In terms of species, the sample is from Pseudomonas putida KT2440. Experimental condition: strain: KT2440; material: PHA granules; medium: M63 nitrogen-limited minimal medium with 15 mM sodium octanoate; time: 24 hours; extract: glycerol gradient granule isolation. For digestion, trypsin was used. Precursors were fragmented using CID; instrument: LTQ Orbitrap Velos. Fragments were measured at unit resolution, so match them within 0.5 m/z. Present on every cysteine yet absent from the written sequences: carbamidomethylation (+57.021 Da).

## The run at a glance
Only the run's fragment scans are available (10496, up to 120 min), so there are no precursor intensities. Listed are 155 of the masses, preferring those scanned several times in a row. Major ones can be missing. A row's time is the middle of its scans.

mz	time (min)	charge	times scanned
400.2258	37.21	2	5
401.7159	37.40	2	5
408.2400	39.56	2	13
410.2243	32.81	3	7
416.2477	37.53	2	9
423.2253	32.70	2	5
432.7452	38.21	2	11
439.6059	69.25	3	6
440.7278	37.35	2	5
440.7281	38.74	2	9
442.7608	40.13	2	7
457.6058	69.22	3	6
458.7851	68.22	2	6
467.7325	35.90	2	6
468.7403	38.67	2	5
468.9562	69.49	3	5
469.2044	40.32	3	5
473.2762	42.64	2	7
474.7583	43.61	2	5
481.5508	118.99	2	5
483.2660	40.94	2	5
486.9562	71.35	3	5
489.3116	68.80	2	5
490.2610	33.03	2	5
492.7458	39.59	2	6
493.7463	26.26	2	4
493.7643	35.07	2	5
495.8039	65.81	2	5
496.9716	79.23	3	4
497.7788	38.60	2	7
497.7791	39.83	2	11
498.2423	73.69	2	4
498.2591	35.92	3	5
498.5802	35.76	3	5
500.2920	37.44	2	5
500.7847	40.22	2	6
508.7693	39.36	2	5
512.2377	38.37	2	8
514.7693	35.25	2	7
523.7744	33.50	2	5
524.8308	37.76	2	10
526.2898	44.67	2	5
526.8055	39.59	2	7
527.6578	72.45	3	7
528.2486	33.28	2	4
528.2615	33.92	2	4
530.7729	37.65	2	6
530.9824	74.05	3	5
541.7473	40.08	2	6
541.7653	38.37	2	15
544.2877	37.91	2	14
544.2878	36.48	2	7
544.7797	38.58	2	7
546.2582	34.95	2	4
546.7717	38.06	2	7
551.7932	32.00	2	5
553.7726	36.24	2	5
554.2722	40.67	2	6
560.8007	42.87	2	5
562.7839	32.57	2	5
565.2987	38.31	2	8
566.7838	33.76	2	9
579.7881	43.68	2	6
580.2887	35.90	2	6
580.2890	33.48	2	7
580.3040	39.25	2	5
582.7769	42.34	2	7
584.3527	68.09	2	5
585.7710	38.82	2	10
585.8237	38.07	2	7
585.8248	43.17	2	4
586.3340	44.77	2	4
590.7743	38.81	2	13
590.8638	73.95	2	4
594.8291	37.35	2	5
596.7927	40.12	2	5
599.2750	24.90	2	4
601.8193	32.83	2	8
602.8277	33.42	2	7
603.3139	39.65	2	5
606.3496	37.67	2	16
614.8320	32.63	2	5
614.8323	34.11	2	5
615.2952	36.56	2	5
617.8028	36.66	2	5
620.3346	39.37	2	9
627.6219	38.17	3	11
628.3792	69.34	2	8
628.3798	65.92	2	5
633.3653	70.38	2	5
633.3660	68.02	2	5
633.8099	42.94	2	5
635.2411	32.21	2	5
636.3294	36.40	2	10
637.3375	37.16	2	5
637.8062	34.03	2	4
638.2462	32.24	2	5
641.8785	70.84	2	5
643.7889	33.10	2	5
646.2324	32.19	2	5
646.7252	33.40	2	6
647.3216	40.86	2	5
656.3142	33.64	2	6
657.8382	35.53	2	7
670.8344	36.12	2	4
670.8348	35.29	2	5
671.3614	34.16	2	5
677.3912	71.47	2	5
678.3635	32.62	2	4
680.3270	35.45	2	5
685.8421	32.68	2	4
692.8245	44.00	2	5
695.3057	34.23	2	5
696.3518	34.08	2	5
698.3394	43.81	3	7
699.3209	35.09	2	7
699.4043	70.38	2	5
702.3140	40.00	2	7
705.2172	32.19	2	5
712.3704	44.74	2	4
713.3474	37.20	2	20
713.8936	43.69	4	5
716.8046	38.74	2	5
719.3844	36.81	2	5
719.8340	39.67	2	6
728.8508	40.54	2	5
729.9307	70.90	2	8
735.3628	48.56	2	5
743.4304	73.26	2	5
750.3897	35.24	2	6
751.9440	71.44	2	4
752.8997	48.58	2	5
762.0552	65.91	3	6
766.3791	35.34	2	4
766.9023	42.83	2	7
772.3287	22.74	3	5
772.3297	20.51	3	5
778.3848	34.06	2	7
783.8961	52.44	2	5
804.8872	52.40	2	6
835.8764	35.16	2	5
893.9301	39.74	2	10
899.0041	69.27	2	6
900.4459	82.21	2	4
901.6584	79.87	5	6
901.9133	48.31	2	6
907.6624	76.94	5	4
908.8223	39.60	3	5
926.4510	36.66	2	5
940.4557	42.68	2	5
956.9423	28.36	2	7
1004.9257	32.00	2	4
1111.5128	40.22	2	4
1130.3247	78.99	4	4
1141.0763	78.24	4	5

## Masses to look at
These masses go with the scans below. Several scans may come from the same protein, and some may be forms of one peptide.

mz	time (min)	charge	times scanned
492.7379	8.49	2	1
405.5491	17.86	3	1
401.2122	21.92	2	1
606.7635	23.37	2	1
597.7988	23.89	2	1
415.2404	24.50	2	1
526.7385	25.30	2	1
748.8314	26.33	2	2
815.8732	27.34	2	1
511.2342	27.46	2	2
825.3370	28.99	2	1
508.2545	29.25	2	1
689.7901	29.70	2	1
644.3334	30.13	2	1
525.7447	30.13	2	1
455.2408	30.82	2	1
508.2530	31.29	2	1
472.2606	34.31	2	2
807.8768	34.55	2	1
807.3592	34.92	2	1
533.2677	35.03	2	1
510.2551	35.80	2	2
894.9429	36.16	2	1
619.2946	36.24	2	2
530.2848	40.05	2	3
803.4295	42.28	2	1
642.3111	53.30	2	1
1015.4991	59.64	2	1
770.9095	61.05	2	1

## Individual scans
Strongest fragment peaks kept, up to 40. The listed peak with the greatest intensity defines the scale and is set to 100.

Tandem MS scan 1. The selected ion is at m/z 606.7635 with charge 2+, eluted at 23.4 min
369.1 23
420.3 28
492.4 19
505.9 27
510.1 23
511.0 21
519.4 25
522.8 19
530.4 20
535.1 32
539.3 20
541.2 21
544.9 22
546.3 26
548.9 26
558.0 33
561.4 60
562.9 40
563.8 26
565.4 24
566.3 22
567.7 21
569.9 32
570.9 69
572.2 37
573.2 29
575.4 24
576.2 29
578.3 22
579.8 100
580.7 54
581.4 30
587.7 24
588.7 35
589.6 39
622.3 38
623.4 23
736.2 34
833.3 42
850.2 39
Ranked matches:
1. GTGFNNSDGTSR (prob. 0.99)
Peak annotations:
ion	m/z
y4	420.3
y5	535.1
y11^2	578.3
y6	622.3
y7	736.2
y8 or b9	850.2

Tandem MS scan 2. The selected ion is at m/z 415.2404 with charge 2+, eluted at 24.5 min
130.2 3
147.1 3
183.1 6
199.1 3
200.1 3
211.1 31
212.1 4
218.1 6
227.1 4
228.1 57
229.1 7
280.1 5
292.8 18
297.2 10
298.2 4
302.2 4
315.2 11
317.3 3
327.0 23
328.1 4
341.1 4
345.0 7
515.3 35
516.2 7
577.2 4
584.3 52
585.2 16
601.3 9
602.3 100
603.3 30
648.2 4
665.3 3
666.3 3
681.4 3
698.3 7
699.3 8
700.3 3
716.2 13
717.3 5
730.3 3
Ranked matches:
1. LNSPTVAK (prob. 0.99)
Peak annotations:
ion	m/z
y1	147.1
b2-17	211.1
y2	218.1
b2	228.1
y6-18^2	292.8
b3-18	297.2
b3	315.2
y3	317.3
y5	515.3
y5 13C	516.2
a6 or y6-18	584.3
y6	602.3
y6 13C	603.3
b7-18	665.3
y7-18	698.3
y7-17	699.3
y7-17 13C	700.3
y7	716.2
y7 13C	717.3

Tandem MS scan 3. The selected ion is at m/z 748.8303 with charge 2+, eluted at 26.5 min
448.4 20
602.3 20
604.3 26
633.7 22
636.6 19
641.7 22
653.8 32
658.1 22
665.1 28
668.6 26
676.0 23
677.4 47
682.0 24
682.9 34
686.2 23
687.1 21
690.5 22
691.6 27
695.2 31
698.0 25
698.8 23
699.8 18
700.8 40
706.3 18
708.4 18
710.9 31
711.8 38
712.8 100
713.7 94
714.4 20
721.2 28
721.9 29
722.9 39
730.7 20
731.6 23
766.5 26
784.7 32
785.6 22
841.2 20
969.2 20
Ranked matches:
1. AGQSIAEM[Oxidation]GSTGTDR (prob. 0.90)
Peak annotations:
ion	m/z
y4	448.4
y9	969.2

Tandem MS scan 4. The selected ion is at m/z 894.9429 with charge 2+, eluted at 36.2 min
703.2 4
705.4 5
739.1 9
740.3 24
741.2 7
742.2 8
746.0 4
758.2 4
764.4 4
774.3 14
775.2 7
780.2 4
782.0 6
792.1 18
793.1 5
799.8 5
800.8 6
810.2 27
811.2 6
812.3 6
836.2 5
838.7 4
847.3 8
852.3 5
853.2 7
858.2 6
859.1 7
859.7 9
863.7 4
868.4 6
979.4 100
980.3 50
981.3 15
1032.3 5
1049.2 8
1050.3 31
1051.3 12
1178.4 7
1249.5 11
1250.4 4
Ranked matches:
1. TSSTYAQAPAAPVNSPAR (prob. 0.90)
Peak annotations:
ion	m/z
b7	739.1
y7	740.3
y7 13C	741.2
b8-18	792.1
y16^2	800.8
b8	810.2
y8	811.2
y10	979.4
y10 13C	980.3
b11	1049.2
y11	1050.3
y11 13C	1051.3
y12	1178.4
y13	1249.5
y13 13C	1250.4

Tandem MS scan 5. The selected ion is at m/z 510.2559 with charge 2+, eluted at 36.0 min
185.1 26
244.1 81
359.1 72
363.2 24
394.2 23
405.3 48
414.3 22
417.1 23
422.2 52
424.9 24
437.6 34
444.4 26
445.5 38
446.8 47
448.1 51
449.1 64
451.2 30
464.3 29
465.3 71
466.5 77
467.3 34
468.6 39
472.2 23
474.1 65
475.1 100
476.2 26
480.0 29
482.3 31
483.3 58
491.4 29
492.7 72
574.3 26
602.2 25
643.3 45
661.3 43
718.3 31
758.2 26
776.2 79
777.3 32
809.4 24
Ranked matches:
1. SDVM[Oxidation]VLDPK (prob. 0.99)
Peak annotations:
ion	m/z
b2-18	185.1
y2	244.1
y3	359.1
b4	449.1
y4	472.2
b6-18	643.3
b6	661.3
y6	718.3
b7-18	758.2
b7	776.2
b7 13C	777.3

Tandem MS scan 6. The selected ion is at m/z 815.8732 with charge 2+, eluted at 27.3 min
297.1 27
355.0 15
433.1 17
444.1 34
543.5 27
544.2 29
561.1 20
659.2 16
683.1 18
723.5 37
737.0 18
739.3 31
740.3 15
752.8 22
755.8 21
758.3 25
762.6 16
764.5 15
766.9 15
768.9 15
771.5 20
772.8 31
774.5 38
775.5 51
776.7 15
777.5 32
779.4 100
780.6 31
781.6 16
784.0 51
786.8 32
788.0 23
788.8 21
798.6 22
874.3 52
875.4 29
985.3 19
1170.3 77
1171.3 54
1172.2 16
Ranked matches:
1. QGQM[Oxidation]PAQAEIQGNDK (prob. 0.90)
Peak annotations:
ion	m/z
b3-17	297.1
y4	433.1
b4-17	444.1
y5-17	544.2
y5	561.1
y12^2	659.2
y13^2	723.5
y8	874.3
y8 13C	875.4
y9-17	985.3
y11	1170.3
y11 13C	1171.3

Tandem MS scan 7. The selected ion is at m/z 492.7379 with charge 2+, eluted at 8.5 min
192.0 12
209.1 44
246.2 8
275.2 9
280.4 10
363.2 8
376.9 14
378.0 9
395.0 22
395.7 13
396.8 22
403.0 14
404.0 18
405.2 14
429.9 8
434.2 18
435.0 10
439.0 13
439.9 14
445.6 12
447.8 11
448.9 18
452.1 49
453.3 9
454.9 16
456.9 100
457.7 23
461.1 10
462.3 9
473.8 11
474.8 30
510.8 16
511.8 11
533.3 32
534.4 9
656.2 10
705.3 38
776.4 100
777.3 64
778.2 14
Ranked matches:
1. AHAGDVASEK (prob. 0.99)
Peak annotations:
ion	m/z
b2	209.1
y3	363.2
y4	434.2
b5	452.1
y5	533.3
y5 13C	534.4
y7	705.3
y8	776.4
y8 13C	777.3

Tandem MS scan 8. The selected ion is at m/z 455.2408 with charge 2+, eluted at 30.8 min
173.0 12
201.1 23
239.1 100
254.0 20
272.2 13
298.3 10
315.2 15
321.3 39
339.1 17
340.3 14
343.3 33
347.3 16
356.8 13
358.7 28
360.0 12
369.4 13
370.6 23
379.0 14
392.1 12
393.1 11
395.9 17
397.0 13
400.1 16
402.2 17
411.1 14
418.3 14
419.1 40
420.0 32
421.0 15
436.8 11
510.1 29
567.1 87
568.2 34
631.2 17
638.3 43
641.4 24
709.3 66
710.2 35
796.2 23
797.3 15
Ranked matches:
1. LSAAGYTAR (prob. 0.99)
Peak annotations:
ion	m/z
a2	173.0
b2	201.1
b3-18	254.0
b3	272.2
b4	343.3
y3	347.3
b5	400.1
y4	510.1
y5	567.1
y5 13C	568.2
y6	638.3
y7	709.3
y7 13C	710.2
y8	796.2
y8 13C	797.3

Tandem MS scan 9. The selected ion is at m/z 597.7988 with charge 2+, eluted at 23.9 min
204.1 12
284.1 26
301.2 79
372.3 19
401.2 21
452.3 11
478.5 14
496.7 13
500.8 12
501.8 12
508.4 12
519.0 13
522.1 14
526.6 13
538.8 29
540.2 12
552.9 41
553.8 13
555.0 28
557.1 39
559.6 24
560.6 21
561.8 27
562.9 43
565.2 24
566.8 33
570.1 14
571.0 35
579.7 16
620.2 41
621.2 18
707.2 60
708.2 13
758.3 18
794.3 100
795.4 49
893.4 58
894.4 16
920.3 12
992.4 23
Ranked matches:
1. TTVVSSPSSSSR (prob. 0.90)
Peak annotations:
ion	m/z
b3-18	284.1
b4	401.2
y10^2	496.7
b6-18	557.1
y6	620.2
y6 13C	621.2
y7	707.2
y7 13C	708.2
y8	794.3
y8 13C	795.4
y9	893.4
y9 13C	894.4
y10	992.4

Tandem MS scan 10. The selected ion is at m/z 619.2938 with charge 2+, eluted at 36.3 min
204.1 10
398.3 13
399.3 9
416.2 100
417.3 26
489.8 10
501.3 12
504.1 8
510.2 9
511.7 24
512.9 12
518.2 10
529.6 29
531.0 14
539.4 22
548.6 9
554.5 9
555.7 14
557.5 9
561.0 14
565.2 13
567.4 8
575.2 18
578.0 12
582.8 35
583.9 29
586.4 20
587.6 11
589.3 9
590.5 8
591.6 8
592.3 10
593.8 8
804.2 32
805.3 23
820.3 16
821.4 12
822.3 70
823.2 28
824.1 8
Ranked matches:
1. AFAQSM[Oxidation]GIPDGK (prob. 0.99)
Peak annotations:
ion	m/z
y2	204.1
y4	416.2
y4 13C	417.3
y10^2	510.2
y6	586.4
b8-18	804.2
y8	820.3
b8	822.3
b8 13C	823.2

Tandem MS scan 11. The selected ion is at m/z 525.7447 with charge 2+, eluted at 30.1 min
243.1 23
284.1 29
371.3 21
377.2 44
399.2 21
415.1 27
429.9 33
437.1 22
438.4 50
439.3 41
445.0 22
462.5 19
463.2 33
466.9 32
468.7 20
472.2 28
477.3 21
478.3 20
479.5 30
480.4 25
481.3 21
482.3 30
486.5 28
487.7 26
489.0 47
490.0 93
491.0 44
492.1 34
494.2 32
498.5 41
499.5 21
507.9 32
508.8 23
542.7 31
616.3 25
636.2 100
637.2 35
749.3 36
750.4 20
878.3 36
Ranked matches:
1. ATEIQMSDR (prob. 0.99)
Peak annotations:
ion	m/z
b3-18	284.1
y3	377.2
b4	415.1
y5	636.2
y5 13C	637.2
y6	749.3
y6 13C	750.4
y7	878.3

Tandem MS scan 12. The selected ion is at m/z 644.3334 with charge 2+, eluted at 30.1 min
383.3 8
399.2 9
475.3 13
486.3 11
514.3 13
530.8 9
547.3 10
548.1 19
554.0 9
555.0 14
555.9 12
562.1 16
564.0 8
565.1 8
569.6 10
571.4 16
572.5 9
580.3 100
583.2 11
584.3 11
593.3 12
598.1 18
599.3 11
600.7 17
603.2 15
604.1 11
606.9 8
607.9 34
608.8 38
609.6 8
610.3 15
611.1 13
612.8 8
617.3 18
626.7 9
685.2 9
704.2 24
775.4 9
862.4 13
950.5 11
Ranked matches:
1. GAPLSSATQATQR (prob. 0.99)
Peak annotations:
ion	m/z
y4 or y9^2	475.3
y11^2	580.3
b7	584.3
y5	603.2
y12-18^2	606.9
b8	685.2
y6	704.2
y7	775.4
y8	862.4

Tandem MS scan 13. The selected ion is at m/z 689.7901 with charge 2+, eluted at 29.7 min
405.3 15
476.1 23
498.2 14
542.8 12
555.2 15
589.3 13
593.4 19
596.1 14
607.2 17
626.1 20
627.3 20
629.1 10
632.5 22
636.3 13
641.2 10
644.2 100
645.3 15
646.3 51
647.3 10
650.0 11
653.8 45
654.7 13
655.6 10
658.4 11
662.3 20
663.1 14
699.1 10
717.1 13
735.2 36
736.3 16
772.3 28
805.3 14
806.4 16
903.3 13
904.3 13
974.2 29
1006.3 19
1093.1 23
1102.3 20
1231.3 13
Ranked matches:
1. GVESSM[Oxidation]QPAAGAEE (prob. 0.99)
Peak annotations:
ion	m/z
y5	476.1
b6	607.2
y7	644.2
y7 13C	645.3
b7-18	717.1
b7	735.2
b7 13C	736.3
y8	772.3
b9	903.3
b10	974.2
y10	1006.3
b12	1102.3
b13	1231.3

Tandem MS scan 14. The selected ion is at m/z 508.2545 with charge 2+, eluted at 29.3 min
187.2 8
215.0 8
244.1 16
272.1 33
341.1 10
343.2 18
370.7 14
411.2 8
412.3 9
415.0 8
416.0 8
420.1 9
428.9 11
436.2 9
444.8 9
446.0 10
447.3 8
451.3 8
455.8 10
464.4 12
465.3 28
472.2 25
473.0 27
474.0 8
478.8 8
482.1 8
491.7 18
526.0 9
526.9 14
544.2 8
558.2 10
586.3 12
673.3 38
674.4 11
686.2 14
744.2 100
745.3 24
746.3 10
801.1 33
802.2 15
Ranked matches:
1. N[Deamidated]GVASNPDLK (prob. 0.70)
Peak annotations:
ion	m/z
a3	244.1
b3	272.1
b4	343.2
y4	472.2
b6	544.2
y5	586.3
y6	673.3
y6 13C	674.4
y7	744.2
y7 13C	745.3

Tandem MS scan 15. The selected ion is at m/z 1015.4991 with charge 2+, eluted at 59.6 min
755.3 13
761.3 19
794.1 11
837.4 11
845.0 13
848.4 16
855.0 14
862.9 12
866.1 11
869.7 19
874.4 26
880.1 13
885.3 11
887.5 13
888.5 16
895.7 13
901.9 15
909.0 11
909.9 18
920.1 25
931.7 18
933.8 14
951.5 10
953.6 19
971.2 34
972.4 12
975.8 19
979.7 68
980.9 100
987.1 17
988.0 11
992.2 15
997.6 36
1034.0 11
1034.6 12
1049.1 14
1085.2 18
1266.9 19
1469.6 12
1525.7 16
Ranked matches: none found

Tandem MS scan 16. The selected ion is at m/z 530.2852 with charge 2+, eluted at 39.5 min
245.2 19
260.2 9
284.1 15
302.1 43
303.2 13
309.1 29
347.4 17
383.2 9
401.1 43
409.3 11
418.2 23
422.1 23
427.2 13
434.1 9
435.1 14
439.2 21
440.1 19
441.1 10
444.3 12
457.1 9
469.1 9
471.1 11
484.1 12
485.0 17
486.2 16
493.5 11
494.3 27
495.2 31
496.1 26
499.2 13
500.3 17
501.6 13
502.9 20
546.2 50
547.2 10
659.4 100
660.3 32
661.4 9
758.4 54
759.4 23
Ranked matches:
1. DGEVIQASLK (prob. 0.99)
Peak annotations:
ion	m/z
y2	260.2
b3-18	284.1
b3	302.1
b4	401.1
y4	418.2
y8^2	444.3
y5	546.2
y5 13C	547.2
y6	659.4
y6 13C	660.3
y7	758.4
y7 13C	759.4

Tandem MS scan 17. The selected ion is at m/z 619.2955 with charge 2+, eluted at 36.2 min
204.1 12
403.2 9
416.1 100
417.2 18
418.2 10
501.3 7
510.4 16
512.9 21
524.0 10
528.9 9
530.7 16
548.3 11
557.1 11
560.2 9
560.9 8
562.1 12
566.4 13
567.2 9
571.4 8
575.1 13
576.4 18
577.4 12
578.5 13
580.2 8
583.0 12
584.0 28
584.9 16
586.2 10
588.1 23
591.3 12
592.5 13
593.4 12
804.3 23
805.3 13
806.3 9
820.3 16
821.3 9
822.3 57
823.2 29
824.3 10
The same precursor as scan 10 and at about the same time. Shared peaks include that scan's b8, y2, y4, y6, y8 and y10^2.
Ranked matches:
1. AFAQSM[Oxidation]GIPDGK (prob. 0.99)
Peak annotations:
ion	m/z
y2	204.1
y4	416.1
y4 13C	417.2
y10-18^2	501.3
y10^2	510.4
y11^2	584.0
y6	586.2
b8-18	804.3
y8	820.3
y8 13C	821.3
b8	822.3
b8 13C	823.2

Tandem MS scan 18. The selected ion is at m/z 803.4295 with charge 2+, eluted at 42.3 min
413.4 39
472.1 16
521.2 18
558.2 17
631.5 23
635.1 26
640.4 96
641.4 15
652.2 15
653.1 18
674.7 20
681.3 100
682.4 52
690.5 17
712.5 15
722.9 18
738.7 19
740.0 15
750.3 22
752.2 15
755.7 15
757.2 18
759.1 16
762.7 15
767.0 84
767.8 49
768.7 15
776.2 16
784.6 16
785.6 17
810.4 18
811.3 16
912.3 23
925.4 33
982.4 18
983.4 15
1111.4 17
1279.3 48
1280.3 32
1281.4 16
Ranked matches:
1. LGGVPAEATEPAPVAAR (prob. 0.90)
Peak annotations:
ion	m/z
y13^2	640.4
y7	681.3
y7 13C	682.4
y8	810.4
b10	925.4
y10	982.4
y11	1111.4

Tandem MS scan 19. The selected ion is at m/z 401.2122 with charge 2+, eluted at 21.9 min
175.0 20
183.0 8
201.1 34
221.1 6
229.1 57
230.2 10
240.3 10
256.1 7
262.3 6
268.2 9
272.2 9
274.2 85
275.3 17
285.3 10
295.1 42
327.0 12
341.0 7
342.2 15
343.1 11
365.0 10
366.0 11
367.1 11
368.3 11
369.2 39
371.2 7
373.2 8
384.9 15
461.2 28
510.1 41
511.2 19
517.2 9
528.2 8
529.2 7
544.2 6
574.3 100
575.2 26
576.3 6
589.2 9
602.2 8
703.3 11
Ranked matches:
1. QGVQDVR (prob. 0.80)
Peak annotations:
ion	m/z
y1	175.0
y2-18	256.1
b3-17	268.2
y2	274.2
b3	285.3
y3-18	371.2
b5-18	510.1
y4	517.2
b5	528.2

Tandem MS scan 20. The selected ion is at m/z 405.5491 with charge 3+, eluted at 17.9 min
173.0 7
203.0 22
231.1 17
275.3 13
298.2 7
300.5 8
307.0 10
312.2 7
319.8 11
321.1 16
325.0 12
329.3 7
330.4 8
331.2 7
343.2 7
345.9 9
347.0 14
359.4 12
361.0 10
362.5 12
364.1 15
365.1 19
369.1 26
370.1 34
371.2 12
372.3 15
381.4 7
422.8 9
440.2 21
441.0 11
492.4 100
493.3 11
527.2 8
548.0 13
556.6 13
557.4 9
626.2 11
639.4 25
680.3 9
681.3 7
Ranked matches:
1. TEGKEQTPPVK isolated at M+1 (prob. 0.35)
Peak annotations:
ion	m/z
b2	231.1
y3	343.2
y4	440.2
y9^2	492.4

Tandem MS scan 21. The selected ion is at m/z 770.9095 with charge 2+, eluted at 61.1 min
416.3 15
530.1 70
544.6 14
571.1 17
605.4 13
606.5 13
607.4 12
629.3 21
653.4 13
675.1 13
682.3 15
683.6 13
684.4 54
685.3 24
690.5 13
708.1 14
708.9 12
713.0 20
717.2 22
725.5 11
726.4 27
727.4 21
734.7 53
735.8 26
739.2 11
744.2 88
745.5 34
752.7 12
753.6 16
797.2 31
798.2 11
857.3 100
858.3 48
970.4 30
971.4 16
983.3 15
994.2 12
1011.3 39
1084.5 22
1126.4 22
Ranked matches:
1. DGADVLLLDVPQASK (prob. 0.99)
Peak annotations:
ion	m/z
y5	530.1
b6	571.1
y6	629.3
b7	684.4
b7 13C	685.3
y7	744.2
b8	797.2
b8 13C	798.2
y8	857.3
y8 13C	858.3
y9	970.4
y9 13C	971.4
b10	1011.3

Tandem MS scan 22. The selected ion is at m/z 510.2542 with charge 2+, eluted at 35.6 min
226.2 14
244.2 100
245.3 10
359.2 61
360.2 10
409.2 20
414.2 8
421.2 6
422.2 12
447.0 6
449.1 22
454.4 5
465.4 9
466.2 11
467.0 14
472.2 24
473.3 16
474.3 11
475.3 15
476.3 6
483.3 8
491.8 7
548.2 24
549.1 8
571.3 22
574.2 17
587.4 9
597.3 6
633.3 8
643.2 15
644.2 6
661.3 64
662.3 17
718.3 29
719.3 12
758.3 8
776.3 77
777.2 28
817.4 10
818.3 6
The same precursor as scan 5 and at about the same time. Shared peaks include scan 5's b4, b6, b7, y2, y3, y4 and y6.
Ranked matches:
1. SDVM[Oxidation]VLDPK (prob. 0.99)
Peak annotations:
ion	m/z
y2-18	226.2
y2	244.2
y3	359.2
y3 13C	360.2
y7^2	409.2
a4	421.2
b4	449.1
y4	472.2
b5	548.2
b5 13C	549.1
y5	571.3
a6	633.3
b6-18	643.2
b6-18 13C	644.2
b6	661.3
b6 13C	662.3
y6	718.3
y6 13C	719.3
b7-18	758.3
b7	776.3
b7 13C	777.2
y7	817.4
y7 13C	818.3

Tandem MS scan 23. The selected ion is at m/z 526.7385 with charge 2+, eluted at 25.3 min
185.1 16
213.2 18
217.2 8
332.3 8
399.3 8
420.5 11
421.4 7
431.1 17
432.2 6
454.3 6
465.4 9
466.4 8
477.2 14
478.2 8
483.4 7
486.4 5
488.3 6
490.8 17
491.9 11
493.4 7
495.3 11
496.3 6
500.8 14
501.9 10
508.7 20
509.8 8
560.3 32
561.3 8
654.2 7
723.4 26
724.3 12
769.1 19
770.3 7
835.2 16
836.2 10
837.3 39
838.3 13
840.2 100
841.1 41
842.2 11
Ranked matches:
1. VLADM[Oxidation]CEKA (prob. 0.99)
Peak annotations:
ion	m/z
a2	185.1
b2	213.2
b4	399.3
y7^2	420.5
y8^2	477.2
y5	654.2
y6	769.1
y6 13C	770.3
b7	835.2
b7 13C	836.2
y7	840.2
y7 13C	841.1

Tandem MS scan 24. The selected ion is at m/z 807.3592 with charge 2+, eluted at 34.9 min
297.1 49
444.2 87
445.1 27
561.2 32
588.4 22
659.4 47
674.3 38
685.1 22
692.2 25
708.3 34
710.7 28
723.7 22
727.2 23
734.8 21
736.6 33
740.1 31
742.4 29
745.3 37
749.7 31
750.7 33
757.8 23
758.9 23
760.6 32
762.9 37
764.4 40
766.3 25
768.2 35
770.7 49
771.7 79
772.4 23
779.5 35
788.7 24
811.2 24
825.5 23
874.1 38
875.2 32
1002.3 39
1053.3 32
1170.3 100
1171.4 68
Relative to scan 6, this peptide measures about 17.03 Da lighter. The peaks in common include scan 6's y5, y8, y11, y12^2 and y13^2.
Ranked matches:
1. [Gln->pyro-Glu]-QGQM[Oxidation]PAQAEIQGNDK (prob. 0.99)
Peak annotations:
ion	m/z
b3	297.1
b4	444.2
b4 13C	445.1
y5	561.2
y12^2	659.4
y6	674.3
y13^2	723.7
b7	740.1
b8	811.2
y8	874.1
y9	1002.3
b10	1053.3
y11	1170.3
y11 13C	1171.4

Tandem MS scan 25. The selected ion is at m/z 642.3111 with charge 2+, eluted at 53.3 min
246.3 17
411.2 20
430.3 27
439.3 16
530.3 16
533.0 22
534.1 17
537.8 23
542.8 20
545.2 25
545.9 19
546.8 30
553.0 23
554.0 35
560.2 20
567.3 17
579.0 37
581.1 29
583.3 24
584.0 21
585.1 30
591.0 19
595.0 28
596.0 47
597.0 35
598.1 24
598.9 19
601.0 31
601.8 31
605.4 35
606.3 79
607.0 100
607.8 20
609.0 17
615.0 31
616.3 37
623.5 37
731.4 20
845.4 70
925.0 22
Ranked matches:
1. [Gln->pyro-Glu]-QLDVNDGEALAR (prob. 0.99)
Peak annotations:
ion	m/z
y2	246.3
a4	411.2
y4	430.3
b4	439.3
y10^2	530.3
b5	553.0
y6	616.3
y7	731.4
y8	845.4

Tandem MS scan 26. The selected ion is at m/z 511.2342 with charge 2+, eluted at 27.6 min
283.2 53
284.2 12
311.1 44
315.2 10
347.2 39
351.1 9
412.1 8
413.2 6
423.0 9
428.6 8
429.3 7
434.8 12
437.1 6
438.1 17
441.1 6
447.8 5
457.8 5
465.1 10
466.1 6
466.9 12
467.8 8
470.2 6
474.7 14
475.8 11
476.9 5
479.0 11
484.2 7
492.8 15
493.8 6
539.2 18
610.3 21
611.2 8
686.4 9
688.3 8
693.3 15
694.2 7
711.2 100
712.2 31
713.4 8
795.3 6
Ranked matches:
1. FYTATSGM[Oxidation]K (prob. 0.99)
Peak annotations:
ion	m/z
a2	283.2
b2	311.1
y7-18^2	347.2
y3	351.1
b3	412.1
y4	438.1
b4-18	465.1
y5	539.2
y6	610.3
y6 13C	611.2
y7-18	693.3
y7	711.2
y7 13C	712.2

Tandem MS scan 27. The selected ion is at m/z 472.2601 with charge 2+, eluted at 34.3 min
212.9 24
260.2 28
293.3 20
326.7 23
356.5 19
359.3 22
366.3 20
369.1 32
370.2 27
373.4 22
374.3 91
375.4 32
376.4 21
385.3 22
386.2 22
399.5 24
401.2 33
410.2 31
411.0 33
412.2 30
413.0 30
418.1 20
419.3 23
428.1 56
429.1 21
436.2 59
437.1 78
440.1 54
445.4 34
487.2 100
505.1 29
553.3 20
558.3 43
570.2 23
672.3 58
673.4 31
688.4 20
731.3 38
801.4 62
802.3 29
Ranked matches:
1. AAENALNLK (prob. 0.99)
Peak annotations:
ion	m/z
y2	260.2
y3	374.3
y3 13C	375.4
b4	386.2
y7^2	401.2
y4	487.2
b6-17	553.3
y5	558.3
b6	570.2
y6	672.3
y6 13C	673.4
y7	801.4
y7 13C	802.3

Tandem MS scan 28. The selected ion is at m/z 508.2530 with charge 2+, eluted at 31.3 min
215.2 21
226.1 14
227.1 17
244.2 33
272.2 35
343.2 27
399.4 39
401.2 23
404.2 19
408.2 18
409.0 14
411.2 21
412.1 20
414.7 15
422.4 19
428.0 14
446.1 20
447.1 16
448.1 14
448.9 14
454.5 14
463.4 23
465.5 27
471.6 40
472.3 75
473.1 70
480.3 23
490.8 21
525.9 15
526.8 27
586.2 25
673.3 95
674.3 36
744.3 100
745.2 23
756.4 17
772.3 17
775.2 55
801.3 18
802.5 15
Ranked matches:
1. N[Deamidated]GVASNPDLK (prob. 0.98)
Peak annotations:
ion	m/z
a3	244.2
b3	272.2
b4	343.2
y8^2	422.4
y4	472.3
y5	586.2
y6	673.3
y6 13C	674.3
y7	744.3
y7 13C	745.2
b8	756.4

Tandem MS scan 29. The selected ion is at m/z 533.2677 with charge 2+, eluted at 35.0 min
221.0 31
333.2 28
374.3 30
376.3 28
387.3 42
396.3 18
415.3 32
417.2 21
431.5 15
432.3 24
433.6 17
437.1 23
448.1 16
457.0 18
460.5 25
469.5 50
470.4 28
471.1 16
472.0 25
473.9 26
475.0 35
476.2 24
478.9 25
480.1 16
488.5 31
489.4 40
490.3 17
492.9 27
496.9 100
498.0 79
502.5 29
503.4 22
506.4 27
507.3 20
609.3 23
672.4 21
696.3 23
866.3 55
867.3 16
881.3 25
Ranked matches: none found

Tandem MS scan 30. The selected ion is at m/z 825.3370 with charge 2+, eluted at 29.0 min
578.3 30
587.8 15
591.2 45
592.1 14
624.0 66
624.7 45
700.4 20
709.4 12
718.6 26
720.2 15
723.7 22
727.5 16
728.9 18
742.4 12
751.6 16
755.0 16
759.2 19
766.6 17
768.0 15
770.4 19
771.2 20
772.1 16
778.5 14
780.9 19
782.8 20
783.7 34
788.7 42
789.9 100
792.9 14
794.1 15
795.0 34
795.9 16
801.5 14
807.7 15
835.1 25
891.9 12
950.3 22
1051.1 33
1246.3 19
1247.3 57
Ranked matches:
1. GESEPVTDN[Deamidated]ETEEGR (prob. 0.80)
Peak annotations:
ion	m/z
y5	591.2
y5 13C	592.1
y11^2	624.0
y6	720.2
y7	835.1
y8	950.3
y9	1051.1
y11	1247.3

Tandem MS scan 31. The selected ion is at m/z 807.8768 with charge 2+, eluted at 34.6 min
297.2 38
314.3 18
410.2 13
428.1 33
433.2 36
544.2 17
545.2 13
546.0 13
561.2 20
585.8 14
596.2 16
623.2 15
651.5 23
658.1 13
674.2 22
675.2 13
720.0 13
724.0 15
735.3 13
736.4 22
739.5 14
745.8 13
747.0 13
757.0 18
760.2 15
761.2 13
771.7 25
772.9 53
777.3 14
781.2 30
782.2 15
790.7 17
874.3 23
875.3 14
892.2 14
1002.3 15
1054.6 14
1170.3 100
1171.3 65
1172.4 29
Against scan 6, the neutral mass is about 15.99 Da lighter. Shared peaks include scan 6's y4, y5, y8 and y11. Moved by the same mass, divided by the ion's charge: scan 6's y12^2 to 651.5.
Ranked matches:
1. QGQMPAQAEIQGNDK (prob. 0.99)
Peak annotations:
ion	m/z
b3	314.3
b4-17	428.1
y4	433.2
y5-17	544.2
y5	561.2
y11^2	585.8
b6-17	596.2
y12^2	651.5
y6	674.2
y8	874.3
y8 13C	875.3
y9	1002.3
y11	1170.3
y11 13C	1171.3

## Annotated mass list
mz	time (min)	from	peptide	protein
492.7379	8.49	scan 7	AHAGDVASEK	ndh
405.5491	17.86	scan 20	TEGKEQTPPVK isolated at M+1 (only a guess)	AsmA domain-containing protein (Q88R47), if the peptide is right
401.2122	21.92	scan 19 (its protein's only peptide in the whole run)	QGVQDVR (uncertain)	DUF4398 domain-containing protein (Q88MR6), if the peptide is right (rests on one peptide)
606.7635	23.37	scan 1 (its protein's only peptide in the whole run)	GTGFNNSDGTSR	HIRAN domain-containing protein (Q88G29) (rests on one peptide)
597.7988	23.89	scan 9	TTVVSSPSSSSR	Metallopeptidase, M23B subfamily (Q88ME9)
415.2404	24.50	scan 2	LNSPTVAK	OmpA family protein (Q88NT2)
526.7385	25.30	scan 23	VLADM[Oxidation]CEKA	hemH
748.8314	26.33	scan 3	AGQSIAEM[Oxidation]GSTGTDR	Metallopeptidase, M23B subfamily (Q88ME9)
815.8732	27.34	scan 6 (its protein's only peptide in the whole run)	QGQM[Oxidation]PAQAEIQGNDK	ccoP-I (rests on one peptide)
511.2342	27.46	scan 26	FYTATSGM[Oxidation]K	hflC
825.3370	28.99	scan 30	GESEPVTDN[Deamidated]ETEEGR (uncertain)	OmpA family protein (Q88NT2), if the peptide is right
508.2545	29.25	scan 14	N[Deamidated]GVASNPDLK (uncertain)	AsmA domain-containing protein (Q88R47), if the peptide is right
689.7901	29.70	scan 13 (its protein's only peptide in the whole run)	GVESSM[Oxidation]QPAAGAEE	cyoA (rests on one peptide)
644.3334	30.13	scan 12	GAPLSSATQATQR	cycH
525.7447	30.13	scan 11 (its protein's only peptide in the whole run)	ATEIQMSDR	Membrane protein (Q88PZ1) (rests on one peptide)
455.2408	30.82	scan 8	LSAAGYTAR	Oxidoreductase, short-chain dehydrogenase/reductase family (Q88ND8)
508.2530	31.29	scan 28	N[Deamidated]GVASNPDLK	AsmA domain-containing protein (Q88R47)
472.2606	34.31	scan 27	AAENALNLK	atpC
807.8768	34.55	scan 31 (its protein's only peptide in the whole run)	QGQMPAQAEIQGNDK	ccoP-I (rests on one peptide)
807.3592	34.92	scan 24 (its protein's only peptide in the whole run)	[Gln->pyro-Glu]-QGQM[Oxidation]PAQAEIQGNDK	ccoP-I (rests on one peptide)
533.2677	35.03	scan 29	not assigned	-
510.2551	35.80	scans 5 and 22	SDVM[Oxidation]VLDPK	hflC
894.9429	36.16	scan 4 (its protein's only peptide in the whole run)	TSSTYAQAPAAPVNSPAR	yhjE (rests on one peptide)
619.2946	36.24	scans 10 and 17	AFAQSM[Oxidation]GIPDGK	hemH
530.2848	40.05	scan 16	DGEVIQASLK	ndh
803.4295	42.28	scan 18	LGGVPAEATEPAPVAAR	cycH
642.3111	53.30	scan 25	[Gln->pyro-Glu]-QLDVNDGEALAR	Oxidoreductase, short-chain dehydrogenase/reductase family (Q88ND8)
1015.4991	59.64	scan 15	not assigned	-
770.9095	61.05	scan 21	DGADVLLLDVPQASK	3-oxoacyl-(Acyl-carrier-protein) reductase (Q88QB3)

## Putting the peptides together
- Scans 3 and 9: 2 peptides of Metallopeptidase, M23B subfamily (PP_1622, Q88ME9). These scans cover residues 86-97 and 225-239 of its 262 residues.
- Scans 5, 22 and 26: 2 peptides of Protein HflC (hflC, Q88DD6). These scans cover residues 100-108 and 269-277 of its 289 residues.
- Scans 7 and 16: 2 peptides of NADH dehydrogenase (ndh, Q88Q70). These scans cover residues 158-167 and 258-267 of its 431 residues.
- Scans 8 and 25: 2 peptides of Oxidoreductase, short-chain dehydrogenase/reductase family (PP_1274, Q88ND8). These scans cover residues 41-61 of its 270 residues.
- Scans 10, 17 and 23: 2 peptides of Ferrochelatase (hemH, Q88PV4). These scans cover residues 236-247 and 330-338 of its 338 residues.
- Scans 12 and 18: 2 peptides of Cytochrome c-type biogenesis protein (cycH, A0A140FWM3). These scans cover residues 272-288 and 378-390 of its 398 residues.